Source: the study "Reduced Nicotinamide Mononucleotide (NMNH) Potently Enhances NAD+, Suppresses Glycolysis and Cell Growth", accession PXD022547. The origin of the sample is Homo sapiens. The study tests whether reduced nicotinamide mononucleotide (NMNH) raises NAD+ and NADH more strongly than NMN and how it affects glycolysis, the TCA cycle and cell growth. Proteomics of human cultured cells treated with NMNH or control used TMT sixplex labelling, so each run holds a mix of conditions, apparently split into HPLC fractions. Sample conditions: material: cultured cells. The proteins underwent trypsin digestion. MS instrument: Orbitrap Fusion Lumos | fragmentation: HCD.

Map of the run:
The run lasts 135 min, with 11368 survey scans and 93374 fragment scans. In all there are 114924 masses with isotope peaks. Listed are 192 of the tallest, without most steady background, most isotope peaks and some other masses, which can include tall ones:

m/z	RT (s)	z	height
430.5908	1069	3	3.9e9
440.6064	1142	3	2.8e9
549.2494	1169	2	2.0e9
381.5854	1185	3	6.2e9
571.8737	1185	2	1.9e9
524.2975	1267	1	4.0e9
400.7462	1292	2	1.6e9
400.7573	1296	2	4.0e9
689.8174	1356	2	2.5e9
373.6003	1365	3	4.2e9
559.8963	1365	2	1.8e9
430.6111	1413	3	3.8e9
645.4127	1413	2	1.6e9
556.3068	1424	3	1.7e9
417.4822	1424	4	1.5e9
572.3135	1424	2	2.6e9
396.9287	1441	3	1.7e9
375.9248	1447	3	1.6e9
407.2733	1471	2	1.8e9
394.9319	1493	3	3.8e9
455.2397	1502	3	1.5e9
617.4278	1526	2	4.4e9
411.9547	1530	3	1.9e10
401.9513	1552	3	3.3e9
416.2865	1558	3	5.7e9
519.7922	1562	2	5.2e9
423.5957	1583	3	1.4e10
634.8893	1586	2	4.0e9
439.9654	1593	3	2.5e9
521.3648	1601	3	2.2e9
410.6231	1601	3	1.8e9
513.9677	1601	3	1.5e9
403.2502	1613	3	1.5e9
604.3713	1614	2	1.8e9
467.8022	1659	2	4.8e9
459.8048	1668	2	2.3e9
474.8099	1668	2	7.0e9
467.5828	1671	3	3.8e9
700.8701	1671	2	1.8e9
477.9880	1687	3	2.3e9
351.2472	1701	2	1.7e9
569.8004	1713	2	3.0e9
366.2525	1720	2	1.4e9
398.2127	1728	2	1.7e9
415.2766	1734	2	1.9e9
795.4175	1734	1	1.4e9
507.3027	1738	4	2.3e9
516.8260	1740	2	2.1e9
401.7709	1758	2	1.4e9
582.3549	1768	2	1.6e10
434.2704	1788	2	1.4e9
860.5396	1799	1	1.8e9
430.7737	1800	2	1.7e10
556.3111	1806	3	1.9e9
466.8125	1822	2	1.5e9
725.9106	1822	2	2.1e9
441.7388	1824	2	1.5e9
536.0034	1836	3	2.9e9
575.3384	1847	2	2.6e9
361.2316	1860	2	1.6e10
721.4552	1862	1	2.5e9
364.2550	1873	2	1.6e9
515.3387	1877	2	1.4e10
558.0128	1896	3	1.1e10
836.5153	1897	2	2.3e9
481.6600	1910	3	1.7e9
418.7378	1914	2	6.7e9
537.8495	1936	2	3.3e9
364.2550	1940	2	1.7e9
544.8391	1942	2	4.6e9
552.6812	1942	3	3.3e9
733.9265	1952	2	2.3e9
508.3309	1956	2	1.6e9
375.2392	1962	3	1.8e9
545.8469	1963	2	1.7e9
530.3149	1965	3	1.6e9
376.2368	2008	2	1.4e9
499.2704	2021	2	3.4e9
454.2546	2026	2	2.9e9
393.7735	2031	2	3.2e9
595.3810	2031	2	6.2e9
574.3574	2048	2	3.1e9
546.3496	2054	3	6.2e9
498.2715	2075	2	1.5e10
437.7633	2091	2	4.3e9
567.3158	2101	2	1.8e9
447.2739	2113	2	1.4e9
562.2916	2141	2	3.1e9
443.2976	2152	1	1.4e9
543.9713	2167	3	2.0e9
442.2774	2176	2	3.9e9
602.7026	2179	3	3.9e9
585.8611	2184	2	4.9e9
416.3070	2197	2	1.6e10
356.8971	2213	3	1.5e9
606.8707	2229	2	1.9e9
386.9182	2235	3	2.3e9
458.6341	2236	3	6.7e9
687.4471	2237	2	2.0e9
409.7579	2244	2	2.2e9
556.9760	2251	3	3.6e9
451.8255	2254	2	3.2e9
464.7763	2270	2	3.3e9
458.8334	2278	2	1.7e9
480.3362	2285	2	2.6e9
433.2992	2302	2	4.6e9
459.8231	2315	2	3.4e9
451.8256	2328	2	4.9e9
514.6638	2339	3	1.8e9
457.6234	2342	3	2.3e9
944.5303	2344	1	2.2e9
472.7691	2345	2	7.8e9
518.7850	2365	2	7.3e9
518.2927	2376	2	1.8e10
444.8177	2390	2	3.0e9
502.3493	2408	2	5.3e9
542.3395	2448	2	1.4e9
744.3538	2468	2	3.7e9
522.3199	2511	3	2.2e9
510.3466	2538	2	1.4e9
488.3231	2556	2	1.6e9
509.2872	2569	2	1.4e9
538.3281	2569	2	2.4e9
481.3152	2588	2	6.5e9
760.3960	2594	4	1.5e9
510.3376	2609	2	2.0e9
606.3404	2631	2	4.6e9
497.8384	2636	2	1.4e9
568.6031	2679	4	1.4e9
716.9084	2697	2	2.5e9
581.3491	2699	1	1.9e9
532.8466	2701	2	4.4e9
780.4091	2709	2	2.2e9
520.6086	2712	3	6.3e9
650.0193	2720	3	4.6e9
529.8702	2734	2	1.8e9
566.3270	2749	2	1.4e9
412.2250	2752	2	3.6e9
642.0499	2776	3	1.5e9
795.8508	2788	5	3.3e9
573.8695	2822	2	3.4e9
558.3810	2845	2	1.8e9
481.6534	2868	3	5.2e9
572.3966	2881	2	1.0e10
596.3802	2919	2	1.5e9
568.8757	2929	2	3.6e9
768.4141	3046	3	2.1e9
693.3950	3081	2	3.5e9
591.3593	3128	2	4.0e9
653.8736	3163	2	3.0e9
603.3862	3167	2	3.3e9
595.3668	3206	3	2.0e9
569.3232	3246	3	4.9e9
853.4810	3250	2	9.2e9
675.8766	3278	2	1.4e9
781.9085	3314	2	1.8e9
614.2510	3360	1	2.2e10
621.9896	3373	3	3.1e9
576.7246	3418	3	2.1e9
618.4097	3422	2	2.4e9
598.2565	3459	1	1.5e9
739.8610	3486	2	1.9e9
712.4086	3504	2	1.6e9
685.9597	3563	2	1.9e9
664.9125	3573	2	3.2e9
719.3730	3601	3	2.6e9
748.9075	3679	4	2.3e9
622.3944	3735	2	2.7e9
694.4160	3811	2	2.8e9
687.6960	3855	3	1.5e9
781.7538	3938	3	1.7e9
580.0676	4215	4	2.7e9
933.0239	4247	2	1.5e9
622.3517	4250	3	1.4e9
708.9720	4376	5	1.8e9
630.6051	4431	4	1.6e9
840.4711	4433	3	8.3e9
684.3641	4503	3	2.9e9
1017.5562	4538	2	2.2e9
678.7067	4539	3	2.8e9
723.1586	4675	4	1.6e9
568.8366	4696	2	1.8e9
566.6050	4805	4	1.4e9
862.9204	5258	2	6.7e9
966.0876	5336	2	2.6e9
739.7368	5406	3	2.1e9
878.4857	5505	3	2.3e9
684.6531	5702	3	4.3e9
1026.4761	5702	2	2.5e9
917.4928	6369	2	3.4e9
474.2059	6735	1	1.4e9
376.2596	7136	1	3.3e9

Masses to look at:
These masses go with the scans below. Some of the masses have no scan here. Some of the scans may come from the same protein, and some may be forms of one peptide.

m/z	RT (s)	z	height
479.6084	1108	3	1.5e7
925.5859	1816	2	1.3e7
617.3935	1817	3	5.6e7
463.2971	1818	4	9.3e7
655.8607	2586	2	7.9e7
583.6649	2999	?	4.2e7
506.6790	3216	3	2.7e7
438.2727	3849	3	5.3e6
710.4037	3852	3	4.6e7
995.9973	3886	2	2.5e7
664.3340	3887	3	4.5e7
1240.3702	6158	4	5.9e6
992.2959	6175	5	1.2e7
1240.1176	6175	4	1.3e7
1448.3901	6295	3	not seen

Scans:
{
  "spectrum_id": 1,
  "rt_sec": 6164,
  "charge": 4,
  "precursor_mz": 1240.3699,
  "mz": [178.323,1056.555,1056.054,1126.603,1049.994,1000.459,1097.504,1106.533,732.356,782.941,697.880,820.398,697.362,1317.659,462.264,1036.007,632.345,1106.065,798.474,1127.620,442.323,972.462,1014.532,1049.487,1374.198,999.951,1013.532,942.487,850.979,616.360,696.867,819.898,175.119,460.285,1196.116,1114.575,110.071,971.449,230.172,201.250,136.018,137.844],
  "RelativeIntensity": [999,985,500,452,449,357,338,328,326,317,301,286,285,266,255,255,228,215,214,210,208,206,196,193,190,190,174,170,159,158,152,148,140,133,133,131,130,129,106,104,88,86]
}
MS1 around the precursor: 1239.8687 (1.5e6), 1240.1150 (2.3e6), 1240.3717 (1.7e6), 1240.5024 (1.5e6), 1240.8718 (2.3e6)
Matched peaks:
y1: 175.119
y4: 462.264
y17(2+): 1056.054
b4: 732.356
b6: 942.487
b7: 1013.532
b8: 1126.603
b9(2+): 632.345
b10(2+): 696.867
b12(2+): 819.898
b15(2+): 971.449
b16(2+): 999.951
b17(2+): 1049.487
b18-17(2+): 1097.504
imm. H: 110.071
tag ion: 230.172
b10(2+)+i: 697.362
b12(2+)+i: 820.398
b16(2+)+i: 1000.459
b7+i: 1014.532
b17(2+)+i: 1049.994
y17(2+)+i: 1056.555
Peptide: (+229.16)-NMQEPIALHEMDTSN(+0.98)GVLLPFYDPDTSIIYLC(+57.02)GK(+229.16)GDSSIR picked at isotope +2
P(correct): 90%
Close rivals: -

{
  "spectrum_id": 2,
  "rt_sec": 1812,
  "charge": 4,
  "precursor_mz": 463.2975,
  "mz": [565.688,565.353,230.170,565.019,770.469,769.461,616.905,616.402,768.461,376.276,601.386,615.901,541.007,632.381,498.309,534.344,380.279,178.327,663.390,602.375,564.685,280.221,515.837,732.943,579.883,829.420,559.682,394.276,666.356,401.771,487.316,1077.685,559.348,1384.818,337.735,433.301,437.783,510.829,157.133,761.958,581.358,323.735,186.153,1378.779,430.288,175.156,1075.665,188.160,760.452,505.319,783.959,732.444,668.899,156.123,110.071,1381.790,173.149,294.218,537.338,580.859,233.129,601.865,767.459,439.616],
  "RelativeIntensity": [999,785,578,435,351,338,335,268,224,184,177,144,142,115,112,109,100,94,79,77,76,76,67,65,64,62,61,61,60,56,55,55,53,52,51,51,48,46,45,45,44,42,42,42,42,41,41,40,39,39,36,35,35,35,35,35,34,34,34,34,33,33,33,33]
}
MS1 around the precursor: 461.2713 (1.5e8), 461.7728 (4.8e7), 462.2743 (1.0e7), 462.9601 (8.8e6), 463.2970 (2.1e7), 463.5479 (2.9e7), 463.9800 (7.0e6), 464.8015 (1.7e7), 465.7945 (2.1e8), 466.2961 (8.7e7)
Matched peaks:
y1: 376.276
y3: 534.344
y4: 663.390
y5(2+): 510.829
y7(2+): 632.381
b1(2+): 294.218
b5(3+): 439.616
tag ion: 230.170
Peptide: (+229.16)-K(+229.16)GWK(+229.16)EGTK(+229.16)
P(correct): 90%
Close rivals: -

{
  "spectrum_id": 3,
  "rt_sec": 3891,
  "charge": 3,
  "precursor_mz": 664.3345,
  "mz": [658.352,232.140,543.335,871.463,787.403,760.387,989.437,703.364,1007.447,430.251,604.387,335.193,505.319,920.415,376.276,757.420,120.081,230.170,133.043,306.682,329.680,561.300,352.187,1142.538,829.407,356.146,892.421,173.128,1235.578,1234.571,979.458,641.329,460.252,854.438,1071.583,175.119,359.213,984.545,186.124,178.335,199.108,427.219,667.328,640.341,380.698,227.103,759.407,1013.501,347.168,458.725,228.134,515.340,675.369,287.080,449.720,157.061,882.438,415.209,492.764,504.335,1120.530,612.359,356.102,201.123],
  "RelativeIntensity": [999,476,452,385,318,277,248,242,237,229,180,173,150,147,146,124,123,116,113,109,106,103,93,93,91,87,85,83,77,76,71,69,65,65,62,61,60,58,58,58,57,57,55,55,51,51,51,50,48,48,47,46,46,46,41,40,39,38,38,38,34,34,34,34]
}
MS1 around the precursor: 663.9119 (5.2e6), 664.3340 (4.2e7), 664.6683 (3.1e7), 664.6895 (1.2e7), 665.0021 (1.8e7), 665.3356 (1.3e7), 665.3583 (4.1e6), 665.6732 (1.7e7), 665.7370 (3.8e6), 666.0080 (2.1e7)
Matched peaks:
y1: 175.119
y2: 232.140
y3: 347.168
y4: 460.252
y5: 561.300
y6: 658.352
y6(2+): 329.680
y7: 757.420
y8: 871.463
y9: 984.545
y10: 1071.583
b1: 359.213
b2: 430.251
b3: 543.335
b4: 703.364
b5: 760.387
b6: 920.415
b7: 1007.447
b8: 1120.530
b9: 1234.571
y6-18: 640.341
y6-17: 641.329
y8-17: 854.438
b7-18: 989.437
a3: 515.340
a4: 675.369
a6: 892.421
a7: 979.458
int(SI-28): 173.128
int(PT): 199.108
int(SI): 201.123
int(IN): 228.134
int(PTLD): 427.219
imm. C(cam): 133.043
tag ion: 230.170
b9+i: 1235.578
Peptide: (+229.16)-EALC(+57.02)GC(+57.02)SINVPTLDGR
P(correct): 99%
Close rivals: -

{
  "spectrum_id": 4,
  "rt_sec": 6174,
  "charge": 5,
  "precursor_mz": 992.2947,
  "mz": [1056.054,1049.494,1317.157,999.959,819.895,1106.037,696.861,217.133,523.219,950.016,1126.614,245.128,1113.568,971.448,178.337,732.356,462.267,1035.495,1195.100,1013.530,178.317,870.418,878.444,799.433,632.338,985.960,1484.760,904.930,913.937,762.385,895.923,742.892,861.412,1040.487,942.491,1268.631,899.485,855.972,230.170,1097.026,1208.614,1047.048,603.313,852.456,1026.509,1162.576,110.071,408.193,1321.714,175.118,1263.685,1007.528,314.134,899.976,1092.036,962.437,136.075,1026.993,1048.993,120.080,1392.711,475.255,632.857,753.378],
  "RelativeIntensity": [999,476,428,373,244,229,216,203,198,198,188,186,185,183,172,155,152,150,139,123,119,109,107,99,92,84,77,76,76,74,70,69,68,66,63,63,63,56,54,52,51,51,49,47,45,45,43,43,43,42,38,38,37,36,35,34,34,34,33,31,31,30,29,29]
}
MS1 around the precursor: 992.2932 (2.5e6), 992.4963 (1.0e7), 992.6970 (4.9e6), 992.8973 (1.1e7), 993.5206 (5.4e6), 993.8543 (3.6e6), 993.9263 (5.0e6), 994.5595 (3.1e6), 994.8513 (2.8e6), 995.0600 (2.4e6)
Matched peaks:
y1: 175.118
y4: 462.267
y10: 1321.714
y11(2+): 742.892
y12(2+): 799.433
y13(2+): 855.972
y14(2+): 899.485
y15(2+): 950.016
y16(2+): 1007.528
y17(2+): 1056.054
y18(2+): 1113.568
y19(2+): 1195.100
y20(2+): 1268.631
y21(2+): 1317.157
y21(3+): 878.444
b2: 475.255
b3: 603.313
b4: 732.356
b6: 942.491
b7: 1013.530
b8: 1126.614
b9(2+): 632.338
b10: 1392.711
b10(2+): 696.861
b11(2+): 762.385
b12(2+): 819.895
b13(2+): 870.418
b14(2+): 913.937
b15(2+): 971.448
b16(2+): 999.959
b17(2+): 1049.494
b18(2+): 1106.037
b19(2+): 1162.576
y17-18(2+): 1047.048
b11-18(2+): 753.378
b13-18(2+): 861.412
b14-18(2+): 904.930
b15-18(2+): 962.437
b17-18(2+): 1040.487
b18-18(2+): 1097.026
int(PF-28): 217.133
int(PF): 245.128
int(PDT): 314.134
int(PFY): 408.193
int(PFYD): 523.219
imm. H: 110.071
imm. F: 120.080
imm. Y: 136.075
tag ion: 230.170
Peptide: (+229.16)-NMQEPIALHEMDTSN(+0.98)GVLLPFYDPDTSIIYLC(+57.02)GK(+229.16)GDSSIR picked at isotope +1
P(correct): 90%
Close rivals: -

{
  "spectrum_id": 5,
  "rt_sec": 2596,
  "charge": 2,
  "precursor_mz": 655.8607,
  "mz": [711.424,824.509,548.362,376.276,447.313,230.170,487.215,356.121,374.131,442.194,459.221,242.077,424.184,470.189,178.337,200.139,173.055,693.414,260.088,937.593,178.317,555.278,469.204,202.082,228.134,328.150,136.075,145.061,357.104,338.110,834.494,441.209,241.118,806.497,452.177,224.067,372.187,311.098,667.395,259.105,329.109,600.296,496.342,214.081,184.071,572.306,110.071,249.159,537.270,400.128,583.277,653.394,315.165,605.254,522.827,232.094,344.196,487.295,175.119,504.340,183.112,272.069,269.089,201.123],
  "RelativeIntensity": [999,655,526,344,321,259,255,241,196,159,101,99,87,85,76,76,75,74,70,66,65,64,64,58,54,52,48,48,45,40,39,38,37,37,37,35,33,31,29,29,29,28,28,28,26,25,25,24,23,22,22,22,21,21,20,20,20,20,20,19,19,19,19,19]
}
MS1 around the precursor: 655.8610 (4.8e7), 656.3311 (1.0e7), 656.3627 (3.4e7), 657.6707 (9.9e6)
Matched peaks:
y1: 376.276
y2: 447.313
y3: 548.362
y4: 711.424
y5: 824.509
y6: 937.593
b2: 173.055
b3: 260.088
b4: 374.131
b5: 487.215
b6: 600.296
y4-18: 693.414
y5-18: 806.497
b3-18: 242.077
b4-18: 356.121
b4-17: 357.104
b5-18: 469.204
b5-17: 470.189
b6-17: 583.277
a2: 145.061
a3: 232.094
a5: 459.221
a6: 572.306
int(SN-18): 184.071
int(NI-28): 200.139
int(SN): 202.082
int(NI): 228.134
int(GSN): 259.105
int(SNI): 315.165
int(GSNI): 372.187
imm. Y: 136.075
tag ion: 230.170
Peptide: DGSNIIYTAK(+229.16)
P(correct): 99%
Close rivals: -

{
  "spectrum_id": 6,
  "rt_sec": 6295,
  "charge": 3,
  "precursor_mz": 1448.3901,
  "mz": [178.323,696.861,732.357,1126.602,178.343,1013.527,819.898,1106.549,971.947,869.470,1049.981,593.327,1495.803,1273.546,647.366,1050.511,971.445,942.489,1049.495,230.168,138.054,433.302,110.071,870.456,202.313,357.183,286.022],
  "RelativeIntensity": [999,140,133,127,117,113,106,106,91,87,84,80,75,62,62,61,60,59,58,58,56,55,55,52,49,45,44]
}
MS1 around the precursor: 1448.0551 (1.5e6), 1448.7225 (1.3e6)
Matched peaks:
y2: 433.302
y3: 593.327
y5: 869.470
y11: 1495.803
b4: 732.357
b6: 942.489
b7: 1013.527
b8: 1126.602
b10(2+): 696.861
b12(2+): 819.898
b15(2+): 971.445
b17(2+): 1049.495
imm. H: 110.071
tag ion: 230.168
b15(2+)+i: 971.947
Peptide: (+229.16)-NMQEPIALHEMDTSN(+0.98)GVLLPFYDPDTSIIYLC(+57.02)GK(+229.16) picked at isotope +2
P(correct): 90%
Close rivals: -

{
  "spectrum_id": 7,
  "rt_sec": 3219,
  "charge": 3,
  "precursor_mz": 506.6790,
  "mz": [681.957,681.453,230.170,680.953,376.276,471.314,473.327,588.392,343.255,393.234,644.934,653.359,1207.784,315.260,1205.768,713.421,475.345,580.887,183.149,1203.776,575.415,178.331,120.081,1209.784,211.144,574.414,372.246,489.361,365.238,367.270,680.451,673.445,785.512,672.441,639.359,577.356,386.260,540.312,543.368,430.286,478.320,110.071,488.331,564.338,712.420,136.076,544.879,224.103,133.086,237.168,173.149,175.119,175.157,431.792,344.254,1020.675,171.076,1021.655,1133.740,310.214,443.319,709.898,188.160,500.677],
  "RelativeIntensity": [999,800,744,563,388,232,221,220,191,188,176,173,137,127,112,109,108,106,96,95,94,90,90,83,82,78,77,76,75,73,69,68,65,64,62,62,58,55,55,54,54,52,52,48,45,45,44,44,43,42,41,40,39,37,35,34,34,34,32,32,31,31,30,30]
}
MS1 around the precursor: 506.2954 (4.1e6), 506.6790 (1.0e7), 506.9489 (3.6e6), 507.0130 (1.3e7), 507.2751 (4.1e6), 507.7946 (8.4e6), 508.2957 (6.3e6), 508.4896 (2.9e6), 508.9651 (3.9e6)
Matched peaks:
y1: 376.276
y2(2+): 367.270
y3(2+): 431.792
y4(2+): 488.331
y5(2+): 544.879
y6(2+): 588.392
b1: 343.255
b2: 430.286
b3: 543.368
a1: 315.260
prec-18(3+): 500.677
tag ion: 230.170
Peptide: (+229.16)-LSLLEK(+229.16)K(+229.16)
P(correct): 99%
Close rivals: -

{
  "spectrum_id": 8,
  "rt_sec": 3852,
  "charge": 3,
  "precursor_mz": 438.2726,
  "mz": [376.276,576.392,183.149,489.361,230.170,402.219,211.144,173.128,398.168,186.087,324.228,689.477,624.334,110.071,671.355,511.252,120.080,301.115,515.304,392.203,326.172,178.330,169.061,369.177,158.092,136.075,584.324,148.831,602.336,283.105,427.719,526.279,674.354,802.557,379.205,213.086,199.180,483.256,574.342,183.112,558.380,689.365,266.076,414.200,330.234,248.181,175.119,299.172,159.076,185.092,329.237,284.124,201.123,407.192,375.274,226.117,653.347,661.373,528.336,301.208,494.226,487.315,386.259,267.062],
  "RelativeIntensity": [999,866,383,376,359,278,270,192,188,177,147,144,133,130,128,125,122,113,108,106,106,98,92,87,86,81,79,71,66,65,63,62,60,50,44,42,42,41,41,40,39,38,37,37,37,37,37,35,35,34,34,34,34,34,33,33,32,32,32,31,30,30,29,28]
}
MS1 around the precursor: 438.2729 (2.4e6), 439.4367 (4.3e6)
Matched peaks:
y1: 376.276
y2: 489.361
y3: 576.392
y4: 689.477
y5: 802.557
b2: 186.087
b3: 301.115
b4: 398.168
b5: 511.252
b6: 624.334
y3-18: 558.380
b2-17: 169.061
b3-18: 283.105
b5-17: 494.226
a2: 158.092
a5: 483.256
int(IS-28): 173.128
int(IS-18): 183.112
int(PI-28): 183.149
int(DP-28): 185.092
int(IS): 201.123
int(PI): 211.144
int(DP): 213.086
int(ADP): 284.124
int(PIL): 324.228
int(DPI): 326.172
tag ion: 230.170
Peptide: NADPILISLK(+229.16)
P(correct): 99%
Close rivals: -

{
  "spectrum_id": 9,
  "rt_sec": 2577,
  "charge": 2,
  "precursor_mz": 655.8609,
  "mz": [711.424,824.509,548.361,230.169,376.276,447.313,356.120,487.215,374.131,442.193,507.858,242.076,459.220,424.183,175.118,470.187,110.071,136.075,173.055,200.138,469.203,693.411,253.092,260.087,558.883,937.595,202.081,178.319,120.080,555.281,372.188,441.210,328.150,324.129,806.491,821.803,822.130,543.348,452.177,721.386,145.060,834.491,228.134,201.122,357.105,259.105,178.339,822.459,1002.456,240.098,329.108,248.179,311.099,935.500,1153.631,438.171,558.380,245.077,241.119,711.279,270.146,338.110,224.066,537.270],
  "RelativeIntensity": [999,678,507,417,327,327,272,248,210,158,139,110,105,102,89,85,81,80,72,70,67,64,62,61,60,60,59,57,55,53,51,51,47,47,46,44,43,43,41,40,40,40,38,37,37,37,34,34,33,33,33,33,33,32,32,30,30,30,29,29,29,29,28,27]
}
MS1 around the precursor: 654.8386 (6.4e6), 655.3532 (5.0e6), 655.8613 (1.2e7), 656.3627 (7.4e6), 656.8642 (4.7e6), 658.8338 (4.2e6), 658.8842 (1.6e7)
Same precursor as scan 5 and at about the same time. Recurring here: scan 5's b4, b5, y1, y2, y3, y4, y5 and y6.
Matched peaks:
y1: 376.276
y2: 447.313
y3: 548.361
y4: 711.424
y5: 824.509
y6: 937.595
b2: 173.055
b3: 260.087
b4: 374.131
b5: 487.215
y4-18: 693.411
y5-18: 806.491
b3-18: 242.076
b4-18: 356.120
b4-17: 357.105
b5-18: 469.203
b5-17: 470.187
a2: 145.060
a5: 459.220
int(NI-28): 200.138
int(SN): 202.081
int(NI): 228.134
int(GSN): 259.105
int(GSNI): 372.188
imm. Y: 136.075
tag ion: 230.169
Peptide: DGSNIIYTAK(+229.16)
P(correct): 99%
Close rivals: -

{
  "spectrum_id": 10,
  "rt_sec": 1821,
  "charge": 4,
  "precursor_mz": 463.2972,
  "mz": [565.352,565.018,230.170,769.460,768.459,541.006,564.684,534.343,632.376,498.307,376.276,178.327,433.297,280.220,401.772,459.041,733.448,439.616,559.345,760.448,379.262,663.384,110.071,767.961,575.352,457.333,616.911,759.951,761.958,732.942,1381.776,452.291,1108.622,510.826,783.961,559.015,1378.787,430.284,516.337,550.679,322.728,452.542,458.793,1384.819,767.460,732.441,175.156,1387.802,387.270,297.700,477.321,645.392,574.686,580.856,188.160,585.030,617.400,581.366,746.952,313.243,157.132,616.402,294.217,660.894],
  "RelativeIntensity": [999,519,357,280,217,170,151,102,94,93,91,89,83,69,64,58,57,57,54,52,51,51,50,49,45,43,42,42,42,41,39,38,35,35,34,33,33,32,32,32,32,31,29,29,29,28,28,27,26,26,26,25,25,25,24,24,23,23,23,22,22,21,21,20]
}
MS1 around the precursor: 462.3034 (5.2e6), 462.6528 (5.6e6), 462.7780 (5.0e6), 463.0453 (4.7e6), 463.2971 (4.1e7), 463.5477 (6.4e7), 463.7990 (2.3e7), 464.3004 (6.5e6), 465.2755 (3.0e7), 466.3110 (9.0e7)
The same precursor as scan 2 and at about the same time. Recurring here: scan 2's b1(2+), b5(3+), y1, y3, y4, y5(2+) and y7(2+).
Matched peaks:
y1: 376.276
y2: 477.321
y3: 534.343
y4: 663.384
y5(2+): 510.826
y7(2+): 632.376
b1(2+): 294.217
b2(2+): 322.728
b5(3+): 439.616
y3-18: 516.337
prec-18(4+): 458.793
prec-17(4+): 459.041
tag ion: 230.170
Peptide: (+229.16)-K(+229.16)GWK(+229.16)EGTK(+229.16)
P(correct): 90%
Close rivals: -

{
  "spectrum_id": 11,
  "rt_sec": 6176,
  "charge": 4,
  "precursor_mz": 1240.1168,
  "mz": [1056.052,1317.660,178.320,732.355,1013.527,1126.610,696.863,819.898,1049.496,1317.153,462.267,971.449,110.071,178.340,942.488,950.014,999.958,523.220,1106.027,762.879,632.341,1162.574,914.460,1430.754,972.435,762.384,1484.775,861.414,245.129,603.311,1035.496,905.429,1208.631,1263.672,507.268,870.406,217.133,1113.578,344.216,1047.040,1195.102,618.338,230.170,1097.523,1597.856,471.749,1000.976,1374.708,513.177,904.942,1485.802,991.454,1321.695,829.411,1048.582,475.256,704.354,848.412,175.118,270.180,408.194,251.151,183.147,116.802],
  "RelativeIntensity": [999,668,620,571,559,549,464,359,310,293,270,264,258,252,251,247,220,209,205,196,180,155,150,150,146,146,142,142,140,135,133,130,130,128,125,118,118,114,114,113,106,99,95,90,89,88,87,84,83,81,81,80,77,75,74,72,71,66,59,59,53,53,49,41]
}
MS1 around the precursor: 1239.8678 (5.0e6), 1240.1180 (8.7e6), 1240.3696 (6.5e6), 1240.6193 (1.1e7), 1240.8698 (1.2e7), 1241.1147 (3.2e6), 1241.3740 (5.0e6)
Matched peaks:
y1: 175.118
y4: 462.267
y8: 1048.582
y9: 1208.631
y10: 1321.695
y11: 1484.775
y12: 1597.856
y15(2+): 950.014
y17(2+): 1056.052
y18(2+): 1113.578
y19(2+): 1195.102
y21(2+): 1317.153
b1: 344.216
b2: 475.256
b3: 603.311
b4: 732.355
b5: 829.411
b6: 942.488
b7: 1013.527
b8: 1126.610
b9: 1263.672
b9(2+): 632.341
b10(2+): 696.863
b11(2+): 762.384
b12(2+): 819.898
b13(2+): 870.406
b15(2+): 971.449
b16(2+): 999.958
b17(2+): 1049.496
b18(2+): 1106.027
b19(2+): 1162.574
y17-18(2+): 1047.040
b10-18: 1374.708
b13-18(2+): 861.414
b14-18(2+): 904.942
b14-17(2+): 905.429
b16-17(2+): 991.454
b18-17(2+): 1097.523
int(PF-28): 217.133
int(PF): 245.129
int(LH): 251.151
int(GVL): 270.180
int(PFY): 408.194
int(HEMD): 513.177
int(PFYD): 523.220
imm. H: 110.071
tag ion: 230.170
b11(2+)+i: 762.879
y21(2+)+i: 1317.660
Peptide: (+229.16)-NMQEPIALHEMDTSN(+0.98)GVLLPFYDPDTSIIYLC(+57.02)GK(+229.16)GDSSIR picked at isotope +1
P(correct): 90%
Close rivals: -

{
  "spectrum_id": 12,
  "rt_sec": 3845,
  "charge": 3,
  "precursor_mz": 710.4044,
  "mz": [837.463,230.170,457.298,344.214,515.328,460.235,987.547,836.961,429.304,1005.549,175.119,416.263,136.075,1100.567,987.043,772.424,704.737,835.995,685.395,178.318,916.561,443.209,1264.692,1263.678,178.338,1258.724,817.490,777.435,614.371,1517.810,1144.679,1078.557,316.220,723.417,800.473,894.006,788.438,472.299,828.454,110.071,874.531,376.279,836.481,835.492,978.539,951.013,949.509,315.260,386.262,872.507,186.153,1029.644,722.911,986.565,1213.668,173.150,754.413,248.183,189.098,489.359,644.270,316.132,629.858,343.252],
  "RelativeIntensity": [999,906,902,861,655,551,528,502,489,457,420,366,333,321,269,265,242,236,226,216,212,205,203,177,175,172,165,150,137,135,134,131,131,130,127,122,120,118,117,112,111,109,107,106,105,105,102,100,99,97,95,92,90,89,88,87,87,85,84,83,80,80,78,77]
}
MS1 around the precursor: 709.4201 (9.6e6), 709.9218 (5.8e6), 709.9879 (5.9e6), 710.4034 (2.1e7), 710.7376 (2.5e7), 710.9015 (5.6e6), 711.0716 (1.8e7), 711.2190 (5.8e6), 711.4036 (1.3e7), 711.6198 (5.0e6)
Matched peaks:
y1: 175.119
y4: 460.235
y5: 817.490
y6: 916.561
y7: 1029.644
y7(2+): 515.328
y8: 1144.679
y9: 1258.724
y9(2+): 629.858
y11(2+): 722.911
y12(2+): 788.438
y13(2+): 836.961
b1: 344.214
b2: 457.298
b4: 685.395
b5: 772.424
b8: 1100.567
b11(2+): 835.492
y4-17: 443.209
y5-17: 800.473
y13-17(2+): 828.454
b5-18: 754.413
a1: 316.220
a2: 429.304
prec-17(3+): 704.737
int(PMS): 316.132
int(PMSVND): 644.270
tag ion: 230.170
y11(2+)+i: 723.417
y13(2+)+i: 837.463
Peptide: (+229.16)-NIPMSVNDIVK(+229.16)PGMR
P(correct): 99%
Close rivals: -

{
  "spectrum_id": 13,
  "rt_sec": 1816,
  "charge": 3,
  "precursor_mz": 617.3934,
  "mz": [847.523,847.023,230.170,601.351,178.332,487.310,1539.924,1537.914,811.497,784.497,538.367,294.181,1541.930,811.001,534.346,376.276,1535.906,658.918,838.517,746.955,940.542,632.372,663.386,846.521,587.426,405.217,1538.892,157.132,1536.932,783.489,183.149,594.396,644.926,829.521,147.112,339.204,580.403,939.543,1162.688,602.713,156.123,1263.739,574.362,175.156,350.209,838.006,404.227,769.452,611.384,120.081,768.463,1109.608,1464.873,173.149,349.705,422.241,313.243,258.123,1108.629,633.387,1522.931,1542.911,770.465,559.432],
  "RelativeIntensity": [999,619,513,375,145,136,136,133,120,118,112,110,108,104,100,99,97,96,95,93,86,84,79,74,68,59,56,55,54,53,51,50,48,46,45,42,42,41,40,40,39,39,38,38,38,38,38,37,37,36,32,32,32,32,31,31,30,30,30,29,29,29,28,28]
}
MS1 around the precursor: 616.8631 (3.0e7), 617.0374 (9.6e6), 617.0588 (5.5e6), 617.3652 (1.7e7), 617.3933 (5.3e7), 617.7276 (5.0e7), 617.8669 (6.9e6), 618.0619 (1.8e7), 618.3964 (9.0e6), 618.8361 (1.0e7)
The same neutral mass as scan 10, at another charge and at about the same time. Shared peaks include that scan's y1, y3, y4 and y7(2+).
Matched peaks:
y1: 376.276
y3: 534.346
y4: 663.386
y7: 1263.739
y7(2+): 632.372
b1: 587.426
b4(2+): 594.396
b5(2+): 658.918
a1: 559.432
prec-18(3+): 611.384
tag ion: 230.170
Peptide: (+229.16)-K(+229.16)GWK(+229.16)EGTK(+229.16)
P(correct): 90%
Close rivals: -

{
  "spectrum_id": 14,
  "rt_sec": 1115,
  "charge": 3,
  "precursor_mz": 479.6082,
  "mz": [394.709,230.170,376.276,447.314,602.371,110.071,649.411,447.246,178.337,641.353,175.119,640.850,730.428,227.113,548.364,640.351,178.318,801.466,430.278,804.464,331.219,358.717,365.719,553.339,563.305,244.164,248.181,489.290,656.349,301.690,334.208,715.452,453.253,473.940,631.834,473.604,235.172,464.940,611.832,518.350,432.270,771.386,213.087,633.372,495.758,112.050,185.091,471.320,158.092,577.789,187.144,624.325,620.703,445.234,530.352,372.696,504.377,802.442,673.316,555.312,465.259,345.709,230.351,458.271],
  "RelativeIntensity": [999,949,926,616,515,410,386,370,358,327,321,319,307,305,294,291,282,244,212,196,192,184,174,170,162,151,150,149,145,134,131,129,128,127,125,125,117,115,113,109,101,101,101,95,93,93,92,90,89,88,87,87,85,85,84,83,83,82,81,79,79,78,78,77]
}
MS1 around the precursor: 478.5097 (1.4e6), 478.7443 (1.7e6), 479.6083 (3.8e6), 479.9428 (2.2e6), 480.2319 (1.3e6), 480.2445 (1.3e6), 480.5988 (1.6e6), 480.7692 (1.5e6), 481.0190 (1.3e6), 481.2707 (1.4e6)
Matched peaks:
y1: 376.276
y2: 447.314
y3: 548.364
y4: 649.411
b5(2+): 394.709
b6(2+): 445.234
b7(2+): 495.758
y3-18: 530.352
b3-17: 555.312
b5-17: 771.386
prec-18(3+): 473.604
prec-17(3+): 473.940
tag ion: 230.170
Peptide: (+229.16)-REGTDTTAK(+229.16)
P(correct): 95%
Close rivals: -

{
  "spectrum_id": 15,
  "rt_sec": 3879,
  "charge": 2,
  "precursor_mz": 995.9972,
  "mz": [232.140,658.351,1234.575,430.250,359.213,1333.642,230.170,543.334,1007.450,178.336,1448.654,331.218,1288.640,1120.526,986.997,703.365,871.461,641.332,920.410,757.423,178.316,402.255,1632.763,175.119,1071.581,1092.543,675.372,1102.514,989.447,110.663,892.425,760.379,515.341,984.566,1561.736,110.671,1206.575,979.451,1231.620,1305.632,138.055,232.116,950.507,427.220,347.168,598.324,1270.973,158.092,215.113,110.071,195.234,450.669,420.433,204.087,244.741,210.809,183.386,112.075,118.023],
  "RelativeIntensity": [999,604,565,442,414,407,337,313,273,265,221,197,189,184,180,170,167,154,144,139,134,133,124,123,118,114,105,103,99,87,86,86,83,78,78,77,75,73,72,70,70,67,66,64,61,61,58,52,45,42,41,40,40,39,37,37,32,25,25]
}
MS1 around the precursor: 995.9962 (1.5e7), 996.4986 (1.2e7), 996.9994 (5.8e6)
The same neutral mass as scan 3, at another charge and at about the same time. The peaks in common include scan 3's b9, y1, y2, y3, y6, y7, y8 and y10.
Matched peaks:
y1: 175.119
y2: 232.140
y3: 347.168
y6: 658.351
y7: 757.423
y8: 871.461
y10: 1071.581
y11: 1231.620
y12: 1288.640
y13: 1448.654
y14: 1561.736
b1: 359.213
b2: 430.250
b3: 543.334
b4: 703.365
b5: 760.379
b6: 920.410
b7: 1007.450
b8: 1120.526
b9: 1234.575
b10: 1333.642
y1-17: 158.092
y2-17: 215.113
y6-17: 641.332
b7-18: 989.447
b8-18: 1102.514
a1: 331.218
a2: 402.255
a3: 515.341
a4: 675.372
a6: 892.425
a7: 979.451
a8: 1092.543
a9: 1206.575
prec-18(2+): 986.997
int(PTLD): 427.220
tag ion: 230.170
Peptide: (+229.16)-EALC(+57.02)GC(+57.02)SINVPTLDGR
P(correct): 98%
Close rivals: -

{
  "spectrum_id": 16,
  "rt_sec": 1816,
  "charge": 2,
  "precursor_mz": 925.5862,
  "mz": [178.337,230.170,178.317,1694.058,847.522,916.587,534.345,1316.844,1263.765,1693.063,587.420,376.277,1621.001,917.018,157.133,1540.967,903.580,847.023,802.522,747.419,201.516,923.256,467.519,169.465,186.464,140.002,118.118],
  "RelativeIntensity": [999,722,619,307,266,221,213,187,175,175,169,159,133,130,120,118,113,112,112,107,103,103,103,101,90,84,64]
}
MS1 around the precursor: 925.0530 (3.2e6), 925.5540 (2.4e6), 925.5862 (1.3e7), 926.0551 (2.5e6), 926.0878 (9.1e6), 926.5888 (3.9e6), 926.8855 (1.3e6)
The same neutral mass as scan 13, at another charge and at about the same time. Shared peaks include that scan's b1, y1, y3 and y7.
Matched peaks:
y1: 376.277
y3: 534.345
y7: 1263.765
b1: 587.420
b5: 1316.844
a3: 802.522
prec-18(2+): 916.587
tag ion: 230.170
Peptide: (+229.16)-K(+229.16)GWK(+229.16)EGTK(+229.16)
P(correct): 85%
Close rivals: -

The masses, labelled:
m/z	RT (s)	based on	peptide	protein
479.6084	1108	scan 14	(+229.16)-REGTDTTAK(+229.16)	DCTN1
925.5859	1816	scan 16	(+229.16)-K(+229.16)GWK(+229.16)EGTK(+229.16)	DNAJB4 (or a close relative)
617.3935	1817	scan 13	(+229.16)-K(+229.16)GWK(+229.16)EGTK(+229.16)	DNAJB4 (or a close relative)
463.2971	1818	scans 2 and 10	(+229.16)-K(+229.16)GWK(+229.16)EGTK(+229.16)	DNAJB4 (or a close relative)
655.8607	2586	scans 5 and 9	DGSNIIYTAK(+229.16)	DNAJB4
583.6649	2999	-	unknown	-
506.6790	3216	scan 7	(+229.16)-LSLLEK(+229.16)K(+229.16)	DCTN1
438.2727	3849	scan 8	NADPILISLK(+229.16)	CORO1C
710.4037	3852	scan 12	(+229.16)-NIPMSVNDIVK(+229.16)PGMR	DNAJB4
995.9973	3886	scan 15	(+229.16)-EALC(+57.02)GC(+57.02)SINVPTLDGR	DNAJB4
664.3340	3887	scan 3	(+229.16)-EALC(+57.02)GC(+57.02)SINVPTLDGR	DNAJB4
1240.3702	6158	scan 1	(+229.16)-NMQEPIALHEMDTSN(+0.98)GVLLPFYDPDTSIIYLC(+57.02)GK(+229.16)GDSSIR picked at isotope +2	CORO1C
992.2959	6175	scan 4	(+229.16)-NMQEPIALHEMDTSN(+0.98)GVLLPFYDPDTSIIYLC(+57.02)GK(+229.16)GDSSIR picked at isotope +1	CORO1C
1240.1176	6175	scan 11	(+229.16)-NMQEPIALHEMDTSN(+0.98)GVLLPFYDPDTSIIYLC(+57.02)GK(+229.16)GDSSIR picked at isotope +1	CORO1C
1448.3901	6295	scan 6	(+229.16)-NMQEPIALHEMDTSN(+0.98)GVLLPFYDPDTSIIYLC(+57.02)GK(+229.16) picked at isotope +2	CORO1C

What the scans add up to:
- Scans 1, 4, 6, 8 and 11: 3 peptides of Coronin-1C (CORO1C, Q9ULV4). These scans cover residues 252-291 and 382-391 of its 474 residues.
- Scans 2, 3, 5, 9, 10, 12, 13, 15 and 16: 4 peptides of DnaJ homolog subfamily B member 4 (DNAJB4, Q9UDY4). These scans cover residues 206-213, 246-255 and 260-290 of its 337 residues. 1 of the peptides could also come from a close relative.
- Scans 7 and 14: 2 peptides of Dynactin subunit 1 (DCTN1, Q14203). These scans cover residues 119-127 and 973-979 of its 1278 residues.